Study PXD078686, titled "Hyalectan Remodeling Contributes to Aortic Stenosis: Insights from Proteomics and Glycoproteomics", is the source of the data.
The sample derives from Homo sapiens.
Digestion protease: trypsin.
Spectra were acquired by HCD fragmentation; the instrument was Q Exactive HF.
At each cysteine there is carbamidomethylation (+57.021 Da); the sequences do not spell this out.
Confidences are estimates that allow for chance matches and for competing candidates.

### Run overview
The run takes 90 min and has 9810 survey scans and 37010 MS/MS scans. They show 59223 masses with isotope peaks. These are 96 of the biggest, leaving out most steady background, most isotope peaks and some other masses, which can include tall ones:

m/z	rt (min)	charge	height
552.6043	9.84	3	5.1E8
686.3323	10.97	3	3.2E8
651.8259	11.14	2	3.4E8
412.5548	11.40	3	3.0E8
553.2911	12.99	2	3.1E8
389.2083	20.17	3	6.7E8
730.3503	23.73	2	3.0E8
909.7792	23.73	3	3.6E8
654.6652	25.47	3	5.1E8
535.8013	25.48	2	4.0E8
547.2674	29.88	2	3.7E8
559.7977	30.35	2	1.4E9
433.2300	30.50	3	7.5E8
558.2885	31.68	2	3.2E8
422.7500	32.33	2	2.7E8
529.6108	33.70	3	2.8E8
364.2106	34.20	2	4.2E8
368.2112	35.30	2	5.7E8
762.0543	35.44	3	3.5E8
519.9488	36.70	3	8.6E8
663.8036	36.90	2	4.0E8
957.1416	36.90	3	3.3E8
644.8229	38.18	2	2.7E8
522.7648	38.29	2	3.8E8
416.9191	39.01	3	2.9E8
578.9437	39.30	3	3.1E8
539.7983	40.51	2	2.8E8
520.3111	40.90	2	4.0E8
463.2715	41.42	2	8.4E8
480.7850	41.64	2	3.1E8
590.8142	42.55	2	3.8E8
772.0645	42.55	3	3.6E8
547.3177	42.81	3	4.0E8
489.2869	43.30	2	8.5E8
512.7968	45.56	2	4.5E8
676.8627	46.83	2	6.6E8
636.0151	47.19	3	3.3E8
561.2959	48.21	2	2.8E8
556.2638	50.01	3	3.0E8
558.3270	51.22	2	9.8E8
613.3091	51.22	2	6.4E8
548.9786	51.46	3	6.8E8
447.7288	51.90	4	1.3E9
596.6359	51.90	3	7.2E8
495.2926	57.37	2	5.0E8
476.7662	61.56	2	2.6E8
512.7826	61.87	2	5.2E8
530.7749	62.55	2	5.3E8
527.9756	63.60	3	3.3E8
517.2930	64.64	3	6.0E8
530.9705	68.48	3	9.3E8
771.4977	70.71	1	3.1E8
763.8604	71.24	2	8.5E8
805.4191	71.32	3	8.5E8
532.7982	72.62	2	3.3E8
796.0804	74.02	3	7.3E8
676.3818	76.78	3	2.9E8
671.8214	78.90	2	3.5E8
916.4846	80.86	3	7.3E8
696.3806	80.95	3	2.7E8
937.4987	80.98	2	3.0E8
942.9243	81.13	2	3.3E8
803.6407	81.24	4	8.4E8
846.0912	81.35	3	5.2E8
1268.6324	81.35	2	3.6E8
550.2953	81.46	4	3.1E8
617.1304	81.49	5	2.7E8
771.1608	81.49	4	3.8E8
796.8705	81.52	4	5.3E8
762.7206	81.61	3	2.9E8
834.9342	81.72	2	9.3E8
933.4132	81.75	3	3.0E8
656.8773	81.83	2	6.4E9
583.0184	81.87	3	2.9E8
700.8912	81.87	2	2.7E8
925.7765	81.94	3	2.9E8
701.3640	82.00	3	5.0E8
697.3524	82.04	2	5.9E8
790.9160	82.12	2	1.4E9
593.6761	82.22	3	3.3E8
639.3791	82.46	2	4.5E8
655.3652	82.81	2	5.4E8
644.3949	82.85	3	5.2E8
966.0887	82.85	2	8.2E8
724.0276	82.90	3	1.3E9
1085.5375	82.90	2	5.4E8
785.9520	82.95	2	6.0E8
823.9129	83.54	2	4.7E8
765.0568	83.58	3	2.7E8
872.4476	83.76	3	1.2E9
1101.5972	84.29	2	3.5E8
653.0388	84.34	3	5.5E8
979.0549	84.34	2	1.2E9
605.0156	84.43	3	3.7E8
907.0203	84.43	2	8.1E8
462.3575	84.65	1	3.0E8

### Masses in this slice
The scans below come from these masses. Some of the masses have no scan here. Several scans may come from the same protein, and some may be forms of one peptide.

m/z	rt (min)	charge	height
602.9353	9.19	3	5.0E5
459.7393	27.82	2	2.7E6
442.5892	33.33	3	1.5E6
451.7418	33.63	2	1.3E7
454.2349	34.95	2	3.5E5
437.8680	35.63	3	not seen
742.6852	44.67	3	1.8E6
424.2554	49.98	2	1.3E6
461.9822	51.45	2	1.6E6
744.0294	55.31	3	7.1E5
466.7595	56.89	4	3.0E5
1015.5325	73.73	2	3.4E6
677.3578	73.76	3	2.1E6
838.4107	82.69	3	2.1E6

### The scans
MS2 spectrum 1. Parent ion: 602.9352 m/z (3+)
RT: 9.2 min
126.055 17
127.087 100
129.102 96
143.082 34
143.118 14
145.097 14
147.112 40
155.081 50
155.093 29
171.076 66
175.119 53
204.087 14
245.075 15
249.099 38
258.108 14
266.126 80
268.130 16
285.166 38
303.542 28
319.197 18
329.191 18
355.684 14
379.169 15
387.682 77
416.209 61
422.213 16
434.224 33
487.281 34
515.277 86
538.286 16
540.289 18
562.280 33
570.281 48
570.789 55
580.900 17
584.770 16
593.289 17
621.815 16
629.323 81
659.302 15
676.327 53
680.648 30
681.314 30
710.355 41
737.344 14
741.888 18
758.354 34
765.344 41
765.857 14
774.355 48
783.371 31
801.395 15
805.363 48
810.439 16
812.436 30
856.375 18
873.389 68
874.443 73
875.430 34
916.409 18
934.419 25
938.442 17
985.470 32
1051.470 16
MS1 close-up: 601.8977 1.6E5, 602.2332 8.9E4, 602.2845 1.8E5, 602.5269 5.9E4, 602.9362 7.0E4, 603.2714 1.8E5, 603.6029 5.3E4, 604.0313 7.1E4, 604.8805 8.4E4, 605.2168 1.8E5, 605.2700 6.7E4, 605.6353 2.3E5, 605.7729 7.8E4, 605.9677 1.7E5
Candidate sequences: {"RQMVNEDEENQDTAK": "99%"}
Protein: Nexilin (NEXN, Q0ZGT2)
Peaks accounted for:
126.055 17 (?)
127.087 100 (?)
129.102 96 (y1-H2O)
143.082 34 (?)
143.118 14 (?)
145.097 14 (?)
147.112 40 (y1)
155.081 50 (?)
155.093 29 (?)
171.076 66 (?)
175.119 53 (?)
204.087 14 (?)
245.075 15 (?)
249.099 38 (?)
258.108 14 (?)
266.126 80 (?)
268.130 16 (?)
285.166 38 (b2)
303.542 28 (?)
319.197 18 (y3)
329.191 18 (?)
355.684 14 (?)
379.169 15 (?)
387.682 77 (?)
416.209 61 (b3)
422.213 16 (?)
434.224 33 (y4)
487.281 34 (a4)
515.277 86 (b4)
538.286 16 (?)
540.289 18 (?)
562.280 33 (y5)
570.281 48 (?)
570.789 55 (?)
580.900 17 (?)
584.770 16 (?)
593.289 17 (?)
621.815 16 (?)
629.323 81 (b5)
659.302 15 (y6-NH3)
676.327 53 (y6)
680.648 30 (?)
681.314 30 (?)
710.355 41 (?)
737.344 14 (?)
741.888 18 (?)
758.354 34 (b6)
765.344 41 (?)
765.857 14 (?)
774.355 48 (?)
783.371 31 (?)
801.395 15 (?)
805.363 48 (y7)
810.439 16 (?)
812.436 30 (?)
856.375 18 (b7-NH3)
873.389 68 (b7)
874.443 73 (?)
875.430 34 (?)
916.409 18 (y8-H2O)
934.419 25 (y8)
938.442 17 (?)
985.470 32 (?)
1051.470 16 (?)

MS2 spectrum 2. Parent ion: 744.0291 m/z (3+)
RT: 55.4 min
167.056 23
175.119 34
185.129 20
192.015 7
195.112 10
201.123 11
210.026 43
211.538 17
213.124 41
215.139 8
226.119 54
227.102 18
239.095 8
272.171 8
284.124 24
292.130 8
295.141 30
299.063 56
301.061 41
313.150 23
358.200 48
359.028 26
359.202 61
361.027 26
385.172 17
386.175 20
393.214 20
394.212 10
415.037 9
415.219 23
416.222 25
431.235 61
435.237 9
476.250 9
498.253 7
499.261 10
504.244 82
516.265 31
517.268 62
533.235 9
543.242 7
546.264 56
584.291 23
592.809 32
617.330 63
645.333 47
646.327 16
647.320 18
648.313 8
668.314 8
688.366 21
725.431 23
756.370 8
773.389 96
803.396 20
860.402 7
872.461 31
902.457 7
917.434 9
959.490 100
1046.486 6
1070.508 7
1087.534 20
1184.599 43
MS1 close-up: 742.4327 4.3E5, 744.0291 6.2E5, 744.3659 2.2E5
Candidate sequences: {"(+26.02)-VSYQLADGGEPQSVQVDGQAR": "85%"}
Protein: Tenascin-X (TNXB, P22105)
Peaks accounted for:
167.056 23 (?)
175.119 34 (y1)
185.129 20 (a2)
192.015 7 (?)
195.112 10 (b2-H2O)
201.123 11 (?)
210.026 43 (?)
211.538 17 (?)
213.124 41 (b2)
215.139 8 (?)
226.119 54 (internal PQ)
227.102 18 (internal EP)
239.095 8 (?)
272.171 8 (?)
284.124 24 (internal GEP)
292.130 8 (internal YQ)
295.141 30 (internal PQS-H2O)
299.063 56 (?)
301.061 41 (?)
313.150 23 (internal PQS)
358.200 48 (?)
359.028 26 (?)
359.202 61 (?)
361.027 26 (?)
385.172 17 (?)
386.175 20 (?)
393.214 20 (?)
394.212 10 (?)
415.037 9 (?)
415.219 23 (?)
416.222 25 (?)
431.235 61 (y4)
435.237 9 (?)
476.250 9 (a4)
498.253 7 (?)
499.261 10 (?)
504.244 82 (b4)
516.265 31 (?)
517.268 62 (?)
533.235 9 (?)
543.242 7 (?)
546.264 56 (y5)
584.291 23 (y11-NH3++)
592.809 32 (y11++)
617.330 63 (b5)
645.333 47 (y6)
646.327 16 (?)
647.320 18 (?)
648.313 8 (y12-H2O++)
668.314 8 (?)
688.366 21 (b6)
725.431 23 (?)
756.370 8 (y7-NH3)
773.389 96 (y7)
803.396 20 (b7)
860.402 7 (?)
872.461 31 (y8)
902.457 7 (?)
917.434 9 (b9)
959.490 100 (y9)
1046.486 6 (b10)
1070.508 7 (?)
1087.534 20 (?)
1184.599 43 (y11)

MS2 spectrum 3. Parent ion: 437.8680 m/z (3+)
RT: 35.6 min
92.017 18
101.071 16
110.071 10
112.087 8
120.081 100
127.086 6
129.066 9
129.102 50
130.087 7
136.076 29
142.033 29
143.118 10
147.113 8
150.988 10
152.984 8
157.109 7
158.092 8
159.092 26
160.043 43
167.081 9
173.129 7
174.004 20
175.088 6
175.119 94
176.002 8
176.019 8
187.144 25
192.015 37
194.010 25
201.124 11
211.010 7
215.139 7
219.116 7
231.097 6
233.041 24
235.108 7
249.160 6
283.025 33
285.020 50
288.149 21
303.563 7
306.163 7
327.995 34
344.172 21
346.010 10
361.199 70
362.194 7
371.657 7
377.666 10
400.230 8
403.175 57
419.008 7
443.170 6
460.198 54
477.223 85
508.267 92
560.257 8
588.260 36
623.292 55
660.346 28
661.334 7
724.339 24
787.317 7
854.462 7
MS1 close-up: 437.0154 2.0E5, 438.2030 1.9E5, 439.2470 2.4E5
Candidate sequences: {"RMDGQTDFWR": "99%"}
Protein: Tenascin-X (TNXB, P22105)
Peaks accounted for:
92.017 18 (?)
101.071 16 (immonium Q)
110.071 10 (?)
112.087 8 (immonium R-NH3)
120.081 100 (immonium F)
127.086 6 (?)
129.066 9 (?)
129.102 50 (?)
130.087 7 (?)
136.076 29 (?)
142.033 29 (?)
143.118 10 (?)
147.113 8 (?)
150.988 10 (?)
152.984 8 (?)
157.109 7 (y1-H2O)
158.092 8 (y1-NH3)
159.092 26 (immonium W)
160.043 43 (?)
167.081 9 (?)
173.129 7 (?)
174.004 20 (?)
175.088 6 (?)
175.119 94 (y1)
176.002 8 (?)
176.019 8 (?)
187.144 25 (?)
192.015 37 (?)
194.010 25 (?)
201.124 11 (?)
211.010 7 (?)
215.139 7 (?)
219.116 7 (?)
231.097 6 (?)
233.041 24 (?)
235.108 7 (?)
249.160 6 (?)
283.025 33 (?)
285.020 50 (?)
288.149 21 (b2)
303.563 7 (?)
306.163 7 (?)
327.995 34 (?)
344.172 21 (y2-NH3)
346.010 10 (?)
361.199 70 (y2)
362.194 7 (?)
371.657 7 (?)
377.666 10 (?)
400.230 8 (?)
403.175 57 (b3)
419.008 7 (?)
443.170 6 (b4-NH3)
460.198 54 (b4)
477.223 85 (?)
508.267 92 (y3)
560.257 8 (?)
588.260 36 (b5)
623.292 55 (y4)
660.346 28 (?)
661.334 7 (?)
724.339 24 (y5)
787.317 7 (?)
854.462 7 (?)

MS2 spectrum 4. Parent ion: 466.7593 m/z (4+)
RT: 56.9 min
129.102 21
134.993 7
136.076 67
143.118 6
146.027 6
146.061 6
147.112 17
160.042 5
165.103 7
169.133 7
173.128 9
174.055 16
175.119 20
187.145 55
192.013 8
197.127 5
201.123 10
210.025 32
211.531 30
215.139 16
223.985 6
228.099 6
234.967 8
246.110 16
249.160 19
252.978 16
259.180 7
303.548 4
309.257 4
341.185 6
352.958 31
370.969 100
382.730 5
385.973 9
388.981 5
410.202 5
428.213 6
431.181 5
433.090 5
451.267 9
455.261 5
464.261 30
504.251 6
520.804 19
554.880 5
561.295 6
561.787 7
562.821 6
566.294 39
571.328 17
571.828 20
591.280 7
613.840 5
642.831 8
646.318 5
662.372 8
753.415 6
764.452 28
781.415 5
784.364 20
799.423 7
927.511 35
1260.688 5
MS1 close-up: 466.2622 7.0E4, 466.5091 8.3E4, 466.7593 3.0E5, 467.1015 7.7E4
Candidate sequences: {"SGTLYSLTLYGLRGPHK picked at isotope +1": "90%"}
Protein: Tenascin-X (TNXB, P22105) (or a close relative)
Peaks accounted for:
129.102 21 (y1-H2O)
134.993 7 (?)
136.076 67 (immonium Y)
143.118 6 (?)
146.027 6 (?)
146.061 6 (?)
147.112 17 (y1)
160.042 5 (?)
165.103 7 (?)
169.133 7 (?)
173.128 9 (?)
174.055 16 (?)
175.119 20 (?)
187.145 55 (?)
192.013 8 (?)
197.127 5 (?)
201.123 10 (?)
210.025 32 (?)
211.531 30 (?)
215.139 16 (?)
223.985 6 (?)
228.099 6 (b3-H2O)
234.967 8 (?)
246.110 16 (b3)
249.160 19 (?)
252.978 16 (?)
259.180 7 (?)
303.548 4 (?)
309.257 4 (?)
341.185 6 (b4-H2O)
352.958 31 (?)
370.969 100 (?)
382.730 5 (y7++)
385.973 9 (?)
388.981 5 (?)
410.202 5 (?)
428.213 6 (?)
431.181 5 (?)
433.090 5 (?)
451.267 9 (?)
455.261 5 (?)
464.261 30 (y8++)
504.251 6 (b5-H2O)
520.804 19 (y9++)
554.880 5 (?)
561.295 6 (?)
561.787 7 (?)
562.821 6 (?)
566.294 39 (?)
571.328 17 (y10++)
571.828 20 (y10++ isotope)
591.280 7 (b6-H2O)
613.840 5 (?)
642.831 8 (?)
646.318 5 (?)
662.372 8 (?)
753.415 6 (?)
764.452 28 (y7)
781.415 5 (b15-H2O++)
784.364 20 (?)
799.423 7 (?)
927.511 35 (y8)
1260.688 5 (?)

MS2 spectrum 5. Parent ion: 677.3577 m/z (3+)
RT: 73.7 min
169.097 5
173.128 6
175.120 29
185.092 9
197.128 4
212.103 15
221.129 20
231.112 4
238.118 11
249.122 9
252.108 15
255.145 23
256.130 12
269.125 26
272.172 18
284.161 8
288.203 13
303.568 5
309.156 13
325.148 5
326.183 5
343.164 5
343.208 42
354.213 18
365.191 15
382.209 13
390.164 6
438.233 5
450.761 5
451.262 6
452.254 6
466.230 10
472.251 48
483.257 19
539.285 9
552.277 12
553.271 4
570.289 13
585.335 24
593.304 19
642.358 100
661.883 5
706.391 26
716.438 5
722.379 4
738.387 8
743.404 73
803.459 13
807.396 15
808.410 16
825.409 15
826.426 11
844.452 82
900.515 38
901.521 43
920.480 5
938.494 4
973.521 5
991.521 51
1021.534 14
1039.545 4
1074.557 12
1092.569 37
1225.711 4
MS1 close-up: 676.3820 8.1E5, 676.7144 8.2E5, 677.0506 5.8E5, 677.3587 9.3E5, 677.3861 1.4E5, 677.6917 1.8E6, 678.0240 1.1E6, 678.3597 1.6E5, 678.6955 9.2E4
Candidate sequences: {"GPNLTSPASITFTTGLEAPR": "99%"}
Protein: Tenascin-X (TNXB, P22105)
Peaks accounted for:
169.097 5 (internal PA)
173.128 6 (?)
175.120 29 (y1)
185.092 9 (internal SP)
197.128 4 (?)
212.103 15 (internal PN)
221.129 20 (internal TF-CO)
231.112 4 (internal TF-H2O)
238.118 11 (internal SPA-H2O)
249.122 9 (internal TF)
252.108 15 (?)
255.145 23 (y2-NH3)
256.130 12 (internal SPA)
269.125 26 (b3)
272.172 18 (y2)
284.161 8 (?)
288.203 13 (?)
303.568 5 (?)
309.156 13 (?)
325.148 5 (?)
326.183 5 (y3-NH3)
343.164 5 (internal SPAS)
343.208 42 (y3)
354.213 18 (a4)
365.191 15 (?)
382.209 13 (b4)
390.164 6 (?)
438.233 5 (?)
450.761 5 (?)
451.262 6 (?)
452.254 6 (?)
466.230 10 (b5-NH3)
472.251 48 (y4)
483.257 19 (b5)
539.285 9 (?)
552.277 12 (b6-H2O)
553.271 4 (?)
570.289 13 (b6)
585.335 24 (y5)
593.304 19 (?)
642.358 100 (y6)
661.883 5 (?)
706.391 26 (?)
716.438 5 (?)
722.379 4 (y14-NH3++)
738.387 8 (?)
743.404 73 (y7)
803.459 13 (?)
807.396 15 (b9-H2O)
808.410 16 (?)
825.409 15 (b9)
826.426 11 (?)
844.452 82 (y8)
900.515 38 (?)
901.521 43 (?)
920.480 5 (b10-H2O)
938.494 4 (b10)
973.521 5 (?)
991.521 51 (y9)
1021.534 14 (b11-H2O)
1039.545 4 (b11)
1074.557 12 (y10-H2O)
1092.569 37 (y10)
1225.711 4 (?)
Probably mixed in: NHLVEIPPNLPSSLVELR (3+, m/z 676.38): b2 252.108, y2 288.203, b3 365.191, b5 593.304, b6 706.391, y7 803.459, y8 900.515

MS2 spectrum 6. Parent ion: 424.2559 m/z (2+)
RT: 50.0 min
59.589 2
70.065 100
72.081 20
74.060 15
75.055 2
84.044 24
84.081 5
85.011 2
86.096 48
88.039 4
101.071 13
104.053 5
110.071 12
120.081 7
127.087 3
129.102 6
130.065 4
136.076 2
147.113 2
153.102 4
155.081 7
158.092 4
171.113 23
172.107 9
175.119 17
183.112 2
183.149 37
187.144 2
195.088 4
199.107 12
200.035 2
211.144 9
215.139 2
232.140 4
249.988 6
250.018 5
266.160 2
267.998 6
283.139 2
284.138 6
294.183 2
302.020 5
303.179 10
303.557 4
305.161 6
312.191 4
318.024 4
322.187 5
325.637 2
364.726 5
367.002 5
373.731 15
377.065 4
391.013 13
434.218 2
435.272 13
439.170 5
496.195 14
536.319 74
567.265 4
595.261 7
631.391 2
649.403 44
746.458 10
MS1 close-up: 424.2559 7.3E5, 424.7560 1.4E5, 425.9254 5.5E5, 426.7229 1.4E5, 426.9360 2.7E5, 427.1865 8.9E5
Candidate sequences: {"TPITLFR": "99%"}
Protein: Fibulin-7 (FBLN7, Q53RD9)
Peaks accounted for:
59.589 2 (?)
70.065 100 (immonium P)
72.081 20 (?)
74.060 15 (a1)
75.055 2 (?)
84.044 24 (?)
84.081 5 (?)
85.011 2 (?)
86.096 48 (immonium L/I)
88.039 4 (?)
101.071 13 (?)
104.053 5 (?)
110.071 12 (?)
120.081 7 (immonium F)
127.087 3 (?)
129.102 6 (?)
130.065 4 (?)
136.076 2 (?)
147.113 2 (?)
153.102 4 (?)
155.081 7 (?)
158.092 4 (y1-NH3)
171.113 23 (a2)
172.107 9 (?)
175.119 17 (y1)
183.112 2 (?)
183.149 37 (internal PI-CO)
187.144 2 (internal IT-CO)
195.088 4 (?)
199.107 12 (b2)
200.035 2 (?)
211.144 9 (internal PI)
215.139 2 (internal IT)
232.140 4 (?)
249.988 6 (?)
250.018 5 (?)
266.160 2 (?)
267.998 6 (?)
283.139 2 (?)
284.138 6 (?)
294.183 2 (b3-H2O)
302.020 5 (?)
303.179 10 (?)
303.557 4 (?)
305.161 6 (y2-NH3)
312.191 4 (b3)
318.024 4 (?)
322.187 5 (y2)
325.637 2 (?)
364.726 5 (y6-H2O++)
367.002 5 (?)
373.731 15 (y6++)
377.065 4 (?)
391.013 13 (?)
434.218 2 (?)
435.272 13 (y3)
439.170 5 (?)
496.195 14 (?)
536.319 74 (y4)
567.265 4 (?)
595.261 7 (?)
631.391 2 (y5-H2O)
649.403 44 (y5)
746.458 10 (y6)

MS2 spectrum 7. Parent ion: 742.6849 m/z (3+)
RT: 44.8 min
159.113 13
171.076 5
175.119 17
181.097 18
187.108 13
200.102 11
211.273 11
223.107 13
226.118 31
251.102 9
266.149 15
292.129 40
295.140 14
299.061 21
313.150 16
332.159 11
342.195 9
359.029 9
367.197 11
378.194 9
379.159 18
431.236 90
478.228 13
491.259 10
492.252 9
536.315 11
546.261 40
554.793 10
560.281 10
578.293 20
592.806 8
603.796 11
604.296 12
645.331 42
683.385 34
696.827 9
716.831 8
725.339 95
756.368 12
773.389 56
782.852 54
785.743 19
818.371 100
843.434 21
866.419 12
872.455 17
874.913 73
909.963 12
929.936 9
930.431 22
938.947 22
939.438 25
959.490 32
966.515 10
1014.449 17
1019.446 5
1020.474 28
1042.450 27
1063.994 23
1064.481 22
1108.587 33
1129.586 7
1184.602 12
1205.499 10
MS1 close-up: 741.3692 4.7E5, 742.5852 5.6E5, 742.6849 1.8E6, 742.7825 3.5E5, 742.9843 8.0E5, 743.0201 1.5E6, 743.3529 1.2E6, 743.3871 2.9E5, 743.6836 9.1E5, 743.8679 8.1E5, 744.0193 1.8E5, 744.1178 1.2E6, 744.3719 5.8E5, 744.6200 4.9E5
Compared with scan 2, this peptide measures about 4.03 Da lighter. Recurring here: that scan's y4, y5, y6, y7, y8, y9, y11 and y11++. Shifted by that mass: that scan's b10 to 1042.450.
Candidate sequences: {"VSYQLADGGEPQSVQVDGQAR, carrying a sodium ion in place of a proton (+21.982 Da) at an undetermined site": "90%"}
Protein: Tenascin-X (TNXB, P22105)
Peaks accounted for:
159.113 13 (a2)
171.076 5 (?)
175.119 17 (y1)
181.097 18 (?)
187.108 13 (b2)
200.102 11 (internal QA)
211.273 11 (?)
223.107 13 (internal SY-CO)
226.118 31 (internal PQ)
251.102 9 (internal SY)
266.149 15 (?)
292.129 40 (internal YQ)
295.140 14 (internal PQS-H2O)
299.061 21 (?)
313.150 16 (internal PQS)
332.159 11 (b3-H2O)
342.195 9 (?)
359.029 9 (?)
367.197 11 (?)
378.194 9 (y7-H2O++)
379.159 18 (internal SYQ)
431.236 90 (y4)
478.228 13 (b4)
491.259 10 (?)
492.252 9 (?)
536.315 11 (?)
546.261 40 (y5)
554.793 10 (?)
560.281 10 (?)
578.293 20 (?)
592.806 8 (y11++)
603.796 11 (?)
604.296 12 (?)
645.331 42 (y6)
683.385 34 (?)
696.827 9 (y13++)
716.831 8 (y14-NH3++)
725.339 95 (y14++)
756.368 12 (y7-NH3)
773.389 56 (y7)
782.852 54 (y15++)
785.743 19 (?)
818.371 100 (y16++)
843.434 21 (?)
866.419 12 (?)
872.455 17 (y8)
874.913 73 (y17++)
909.963 12 (?)
929.936 9 (y18-H2O++)
930.431 22 (y18-NH3++)
938.947 22 (y18++)
939.438 25 (?)
959.490 32 (y9)
966.515 10 (?)
1014.449 17 (a10)
1019.446 5 (?)
1020.474 28 (y19++)
1042.450 27 (b10)
1063.994 23 (y20++)
1064.481 22 (?)
1108.587 33 (?)
1129.586 7 (?)
1184.602 12 (y11)
1205.499 10 (?)

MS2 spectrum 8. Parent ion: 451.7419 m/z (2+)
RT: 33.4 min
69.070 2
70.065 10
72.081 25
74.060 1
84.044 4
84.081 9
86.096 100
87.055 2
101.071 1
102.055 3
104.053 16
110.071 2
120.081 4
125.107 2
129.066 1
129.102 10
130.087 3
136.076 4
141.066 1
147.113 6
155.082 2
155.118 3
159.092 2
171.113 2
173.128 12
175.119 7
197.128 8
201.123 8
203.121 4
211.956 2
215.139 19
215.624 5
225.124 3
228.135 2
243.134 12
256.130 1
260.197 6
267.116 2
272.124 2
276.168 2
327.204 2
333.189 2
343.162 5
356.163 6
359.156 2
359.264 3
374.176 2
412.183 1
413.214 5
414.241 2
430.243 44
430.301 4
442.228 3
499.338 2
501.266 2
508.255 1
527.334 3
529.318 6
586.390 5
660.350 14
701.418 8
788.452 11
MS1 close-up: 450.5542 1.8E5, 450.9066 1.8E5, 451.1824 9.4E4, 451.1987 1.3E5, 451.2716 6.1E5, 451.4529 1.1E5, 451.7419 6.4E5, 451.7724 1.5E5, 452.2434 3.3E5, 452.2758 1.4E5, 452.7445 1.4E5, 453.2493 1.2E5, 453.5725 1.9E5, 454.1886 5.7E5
Candidate sequences: {"ELMVPGTR": "99%"}
Protein: Tenascin-X (TNXB, P22105) (or a close relative)
Peaks accounted for:
69.070 2 (?)
70.065 10 (immonium P)
72.081 25 (immonium V)
74.060 1 (immonium T)
84.044 4 (immonium E-H2O)
84.081 9 (?)
86.096 100 (immonium L/I)
87.055 2 (?)
101.071 1 (?)
102.055 3 (a1)
104.053 16 (immonium M)
110.071 2 (?)
120.081 4 (?)
125.107 2 (?)
129.066 1 (?)
129.102 10 (?)
130.087 3 (?)
136.076 4 (?)
141.066 1 (?)
147.113 6 (?)
155.082 2 (internal PG)
155.118 3 (?)
159.092 2 (?)
171.113 2 (?)
173.128 12 (?)
175.119 7 (y1)
197.128 8 (internal VP)
201.123 8 (?)
203.121 4 (?)
211.956 2 (?)
215.139 19 (a2)
215.624 5 (y4++)
225.124 3 (b2-H2O)
228.135 2 (?)
243.134 12 (b2)
256.130 1 (internal PGT)
260.197 6 (?)
267.116 2 (?)
272.124 2 (?)
276.168 2 (y2)
327.204 2 (?)
333.189 2 (y3)
343.162 5 (?)
356.163 6 (b3-H2O)
359.156 2 (?)
359.264 3 (?)
374.176 2 (b3)
412.183 1 (?)
413.214 5 (y4-NH3)
414.241 2 (?)
430.243 44 (y4)
430.301 4 (?)
442.228 3 (?)
499.338 2 (?)
501.266 2 (?)
508.255 1 (?)
527.334 3 (?)
529.318 6 (y5)
586.390 5 (?)
660.350 14 (y6)
701.418 8 (?)
788.452 11 (?)
Probably mixed in: LSDGVAVLK (2+, m/z 451.27): y1 147.113, b2 201.123, y2 260.197, y3 359.264, y4 430.301, y6 586.390, y7 701.418, y8 788.452

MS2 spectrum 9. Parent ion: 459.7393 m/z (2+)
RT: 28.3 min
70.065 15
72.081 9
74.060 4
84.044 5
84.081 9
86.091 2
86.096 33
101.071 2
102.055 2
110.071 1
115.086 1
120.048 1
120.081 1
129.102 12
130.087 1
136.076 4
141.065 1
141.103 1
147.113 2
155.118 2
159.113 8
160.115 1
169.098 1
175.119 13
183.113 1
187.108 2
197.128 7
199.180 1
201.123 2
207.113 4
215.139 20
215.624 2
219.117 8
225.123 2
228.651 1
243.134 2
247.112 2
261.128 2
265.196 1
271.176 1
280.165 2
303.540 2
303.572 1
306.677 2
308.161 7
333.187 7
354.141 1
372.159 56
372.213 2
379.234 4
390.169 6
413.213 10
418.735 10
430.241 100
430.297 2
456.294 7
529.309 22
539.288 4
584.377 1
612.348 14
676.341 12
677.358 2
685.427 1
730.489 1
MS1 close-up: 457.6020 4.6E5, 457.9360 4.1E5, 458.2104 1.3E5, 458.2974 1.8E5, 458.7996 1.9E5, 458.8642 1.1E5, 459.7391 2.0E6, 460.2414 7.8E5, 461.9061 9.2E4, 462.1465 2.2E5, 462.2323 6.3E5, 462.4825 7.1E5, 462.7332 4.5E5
Compared with scan 8, this peptide measures about 15.99 Da heavier. The peaks in common include scan 8's b2, y1, y3, y4, y4++ and y5. Moved by the same mass: that scan's b3 to 390.169, y6 to 676.341.
Candidate sequences: {"ELM(+15.99)VPGTR": "99%"}
Protein: Tenascin-X (TNXB, P22105) (or a close relative)
Peaks accounted for:
70.065 15 (immonium P)
72.081 9 (immonium V)
74.060 4 (immonium T)
84.044 5 (immonium E-H2O)
84.081 9 (?)
86.091 2 (?)
86.096 33 (immonium L/I)
101.071 2 (?)
102.055 2 (a1)
110.071 1 (?)
115.086 1 (?)
120.048 1 (?)
120.081 1 (?)
129.102 12 (?)
130.087 1 (?)
136.076 4 (?)
141.065 1 (?)
141.103 1 (?)
147.113 2 (?)
155.118 2 (?)
159.113 8 (?)
160.115 1 (?)
169.098 1 (?)
175.119 13 (y1)
183.113 1 (?)
187.108 2 (?)
197.128 7 (internal VP)
199.180 1 (?)
201.123 2 (?)
207.113 4 (y4-NH3++)
215.139 20 (a2)
215.624 2 (y4++)
219.117 8 (internal M(+15.99)V-CO)
225.123 2 (b2-H2O)
228.651 1 (?)
243.134 2 (b2)
247.112 2 (internal M(+15.99)V)
261.128 2 (internal LM(+15.99))
265.196 1 (?)
271.176 1 (?)
280.165 2 (?)
303.540 2 (?)
303.572 1 (?)
306.677 2 (?)
308.161 7 (?)
333.187 7 (y3)
354.141 1 (?)
372.159 56 (b3-H2O)
372.213 2 (?)
379.234 4 (?)
390.169 6 (b3)
413.213 10 (y4-NH3)
418.735 10 (?)
430.241 100 (y4)
430.297 2 (?)
456.294 7 (?)
529.309 22 (y5)
539.288 4 (?)
584.377 1 (?)
612.348 14 (y6-CH4SO)
676.341 12 (y6)
677.358 2 (?)
685.427 1 (?)
730.489 1 (?)

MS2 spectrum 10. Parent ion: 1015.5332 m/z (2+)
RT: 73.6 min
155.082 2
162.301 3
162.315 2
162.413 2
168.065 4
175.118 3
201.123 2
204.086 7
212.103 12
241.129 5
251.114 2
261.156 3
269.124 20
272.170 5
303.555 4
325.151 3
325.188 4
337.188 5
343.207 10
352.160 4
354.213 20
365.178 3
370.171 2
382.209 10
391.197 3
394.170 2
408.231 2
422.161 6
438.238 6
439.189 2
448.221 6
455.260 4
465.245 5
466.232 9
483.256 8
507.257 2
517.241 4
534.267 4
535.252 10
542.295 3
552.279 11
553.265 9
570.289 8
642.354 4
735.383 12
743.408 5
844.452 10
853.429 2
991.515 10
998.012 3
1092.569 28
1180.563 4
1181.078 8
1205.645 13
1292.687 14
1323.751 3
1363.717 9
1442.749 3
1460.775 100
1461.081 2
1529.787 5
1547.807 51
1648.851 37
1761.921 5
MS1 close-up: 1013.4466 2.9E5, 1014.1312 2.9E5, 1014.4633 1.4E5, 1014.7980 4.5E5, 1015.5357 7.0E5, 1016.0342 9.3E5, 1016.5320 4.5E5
Same neutral mass as scan 5, in a different charge state and at about the same time. Shared peaks include that scan's y1, y2, y3, y6, y7, y8, y9 and y10.
Candidate sequences: {"GPNLTSPASITFTTGLEAPR": "99%"}
Protein: Tenascin-X (TNXB, P22105)
Peaks accounted for:
155.082 2 (b2)
162.301 3 (?)
162.315 2 (?)
162.413 2 (?)
168.065 4 (?)
175.118 3 (y1)
201.123 2 (internal SI)
204.086 7 (?)
212.103 12 (internal PN)
241.129 5 (a3)
251.114 2 (b3-H2O)
261.156 3 (?)
269.124 20 (b3)
272.170 5 (y2)
303.555 4 (?)
325.151 3 (?)
325.188 4 (internal PNL)
337.188 5 (?)
343.207 10 (y3)
352.160 4 (?)
354.213 20 (a4)
365.178 3 (b4-NH3)
370.171 2 (?)
382.209 10 (b4)
391.197 3 (?)
394.170 2 (?)
408.231 2 (?)
422.161 6 (?)
438.238 6 (?)
439.189 2 (?)
448.221 6 (?)
455.260 4 (a5)
465.245 5 (b5-H2O)
466.232 9 (b5-NH3)
483.256 8 (b5)
507.257 2 (?)
517.241 4 (?)
534.267 4 (?)
535.252 10 (?)
542.295 3 (a6)
552.279 11 (b6-H2O)
553.265 9 (b6-NH3)
570.289 8 (b6)
642.354 4 (y6)
735.383 12 (?)
743.408 5 (y7)
844.452 10 (y8)
853.429 2 (?)
991.515 10 (y9)
998.012 3 (?)
1092.569 28 (y10)
1180.563 4 (?)
1181.078 8 (?)
1205.645 13 (y11)
1292.687 14 (y12)
1323.751 3 (?)
1363.717 9 (y13)
1442.749 3 (y14-H2O)
1460.775 100 (y14)
1461.081 2 (?)
1529.787 5 (y15-H2O)
1547.807 51 (y15)
1648.851 37 (y16)
1761.921 5 (y17)

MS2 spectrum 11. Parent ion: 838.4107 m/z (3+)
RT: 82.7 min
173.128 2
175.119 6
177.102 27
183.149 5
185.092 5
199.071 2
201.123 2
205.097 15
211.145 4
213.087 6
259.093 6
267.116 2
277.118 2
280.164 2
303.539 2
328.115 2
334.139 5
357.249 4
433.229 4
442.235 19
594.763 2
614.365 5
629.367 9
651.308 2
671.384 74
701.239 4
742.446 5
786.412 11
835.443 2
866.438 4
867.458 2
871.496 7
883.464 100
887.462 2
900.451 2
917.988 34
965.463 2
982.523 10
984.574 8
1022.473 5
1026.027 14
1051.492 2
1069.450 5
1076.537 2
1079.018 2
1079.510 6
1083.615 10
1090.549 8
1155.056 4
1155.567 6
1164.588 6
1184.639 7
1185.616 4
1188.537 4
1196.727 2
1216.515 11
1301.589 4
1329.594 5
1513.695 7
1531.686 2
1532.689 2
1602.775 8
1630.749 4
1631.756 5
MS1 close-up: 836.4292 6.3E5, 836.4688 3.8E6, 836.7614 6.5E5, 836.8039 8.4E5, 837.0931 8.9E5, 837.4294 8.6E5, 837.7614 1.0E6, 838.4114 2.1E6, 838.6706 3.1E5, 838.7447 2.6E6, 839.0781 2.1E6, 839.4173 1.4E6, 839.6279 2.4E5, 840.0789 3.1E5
Candidate sequences: {"GFEESEPLTGFLTTVPDGPTQLR, carrying a sodium ion in place of a proton (+21.982 Da) at an undetermined site": "90%"}
Protein: Tenascin-X (TNXB, P22105)
Peaks accounted for:
173.128 2 (internal TV-CO)
175.119 6 (y1)
177.102 27 (a2)
183.149 5 (internal PL-CO)
185.092 5 (internal PD-CO)
199.071 2 (?)
201.123 2 (internal TV)
205.097 15 (b2)
211.145 4 (internal PL)
213.087 6 (internal PD)
259.093 6 (internal EE)
267.116 2 (?)
277.118 2 (internal FE)
280.164 2 (?)
303.539 2 (?)
328.115 2 (?)
334.139 5 (b3)
357.249 4 (?)
433.229 4 (y8-H2O++)
442.235 19 (y8++)
594.763 2 (?)
614.365 5 (y5)
629.367 9 (internal PLTGFL)
651.308 2 (?)
671.384 74 (y6)
701.239 4 (b6)
742.446 5 (?)
786.412 11 (y7)
835.443 2 (?)
866.438 4 (y8-NH3)
867.458 2 (?)
871.496 7 (?)
883.464 100 (y8)
887.462 2 (?)
900.451 2 (?)
917.988 34 (?)
965.463 2 (?)
982.523 10 (y9)
984.574 8 (?)
1022.473 5 (?)
1026.027 14 (y19++)
1051.492 2 (?)
1069.450 5 (b10)
1076.537 2 (?)
1079.018 2 (?)
1079.510 6 (?)
1083.615 10 (?)
1090.549 8 (y20++)
1155.056 4 (y21++)
1155.567 6 (y21++ isotope)
1164.588 6 (?)
1184.639 7 (y11)
1185.616 4 (?)
1188.537 4 (?)
1196.727 2 (?)
1216.515 11 (b11)
1301.589 4 (?)
1329.594 5 (b12)
1513.695 7 (b14-H2O)
1531.686 2 (b14)
1532.689 2 (b14 isotope)
1602.775 8 (a15)
1630.749 4 (b15)
1631.756 5 (b15 isotope)

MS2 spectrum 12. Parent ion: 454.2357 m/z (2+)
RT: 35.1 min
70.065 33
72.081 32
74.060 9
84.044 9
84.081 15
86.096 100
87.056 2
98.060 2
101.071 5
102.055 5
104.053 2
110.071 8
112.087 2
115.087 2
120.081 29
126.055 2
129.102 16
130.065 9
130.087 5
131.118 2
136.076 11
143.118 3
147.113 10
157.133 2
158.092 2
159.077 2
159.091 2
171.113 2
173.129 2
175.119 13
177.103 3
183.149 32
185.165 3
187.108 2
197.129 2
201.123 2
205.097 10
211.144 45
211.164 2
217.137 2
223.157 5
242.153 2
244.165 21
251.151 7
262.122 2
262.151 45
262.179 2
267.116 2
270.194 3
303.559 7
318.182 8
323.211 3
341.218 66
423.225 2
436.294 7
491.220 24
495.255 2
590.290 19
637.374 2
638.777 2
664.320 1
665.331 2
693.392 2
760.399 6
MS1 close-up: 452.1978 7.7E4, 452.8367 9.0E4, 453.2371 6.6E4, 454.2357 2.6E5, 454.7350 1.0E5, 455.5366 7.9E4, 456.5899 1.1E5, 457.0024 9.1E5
Candidate sequences: {"FGIVGGN(+0.98)SR": "99%"}
Protein: Fibulin-7 (FBLN7, Q53RD9)
Peaks accounted for:
70.065 33 (?)
72.081 32 (immonium V)
74.060 9 (?)
84.044 9 (?)
84.081 15 (?)
86.096 100 (immonium L/I)
87.056 2 (?)
98.060 2 (?)
101.071 5 (?)
102.055 5 (?)
104.053 2 (?)
110.071 8 (?)
112.087 2 (immonium R-NH3)
115.087 2 (?)
120.081 29 (immonium F)
126.055 2 (?)
129.102 16 (?)
130.065 9 (?)
130.087 5 (?)
131.118 2 (?)
136.076 11 (?)
143.118 3 (internal GI-CO)
147.113 10 (?)
157.133 2 (?)
158.092 2 (y1-NH3)
159.077 2 (?)
159.091 2 (?)
171.113 2 (internal GI)
173.129 2 (?)
175.119 13 (y1)
177.103 3 (a2)
183.149 32 (?)
185.165 3 (?)
187.108 2 (?)
197.129 2 (?)
201.123 2 (?)
205.097 10 (b2)
211.144 45 (?)
211.164 2 (?)
217.137 2 (?)
223.157 5 (?)
242.153 2 (?)
244.165 21 (?)
251.151 7 (?)
262.122 2 (?)
262.151 45 (y2)
262.179 2 (?)
267.116 2 (?)
270.194 3 (?)
303.559 7 (?)
318.182 8 (b3)
323.211 3 (?)
341.218 66 (?)
423.225 2 (?)
436.294 7 (?)
491.220 24 (y5)
495.255 2 (?)
590.290 19 (y6)
637.374 2 (?)
638.777 2 (?)
664.320 1 (?)
665.331 2 (?)
693.392 2 (?)
760.399 6 (y8)

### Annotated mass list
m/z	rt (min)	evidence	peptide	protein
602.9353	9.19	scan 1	RQMVNEDEENQDTAK	NEXN
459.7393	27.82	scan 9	ELM(+15.99)VPGTR	TNXB (or a close relative)
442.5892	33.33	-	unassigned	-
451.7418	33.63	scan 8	ELMVPGTR	TNXB (or a close relative)
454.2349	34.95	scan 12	FGIVGGN(+0.98)SR	FBLN7
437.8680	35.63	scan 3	RMDGQTDFWR	TNXB
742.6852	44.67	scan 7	VSYQLADGGEPQSVQVDGQAR, carrying a sodium ion in place of a proton (+21.982 Da) at an undetermined site	TNXB
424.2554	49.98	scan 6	TPITLFR	FBLN7
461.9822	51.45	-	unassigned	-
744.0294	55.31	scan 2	(+26.02)-VSYQLADGGEPQSVQVDGQAR	TNXB
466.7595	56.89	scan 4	SGTLYSLTLYGLRGPHK picked at isotope +1	TNXB (or a close relative)
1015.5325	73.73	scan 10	GPNLTSPASITFTTGLEAPR	TNXB
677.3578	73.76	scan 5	GPNLTSPASITFTTGLEAPR	TNXB
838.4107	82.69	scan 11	GFEESEPLTGFLTTVPDGPTQLR with a sodium ion in place of a proton (+21.982 Da) (unlocalised)	TNXB

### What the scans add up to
- Scans 2, 3, 4, 5, 7, 8, 9, 10 and 11: 6 peptides of Tenascin-X (TNXB, P22105). These scans cover residues 3708-3715, 3725-3741, 3788-3808, 3830-3852, 3918-3937 and 4075-4084 of its 4244 residues. 2 of the peptides could also come from a close relative.
- Scans 6 and 12: 2 peptides of Fibulin-7 (FBLN7, Q53RD9). These scans cover residues 350-356 and 373-381 of its 439 residues.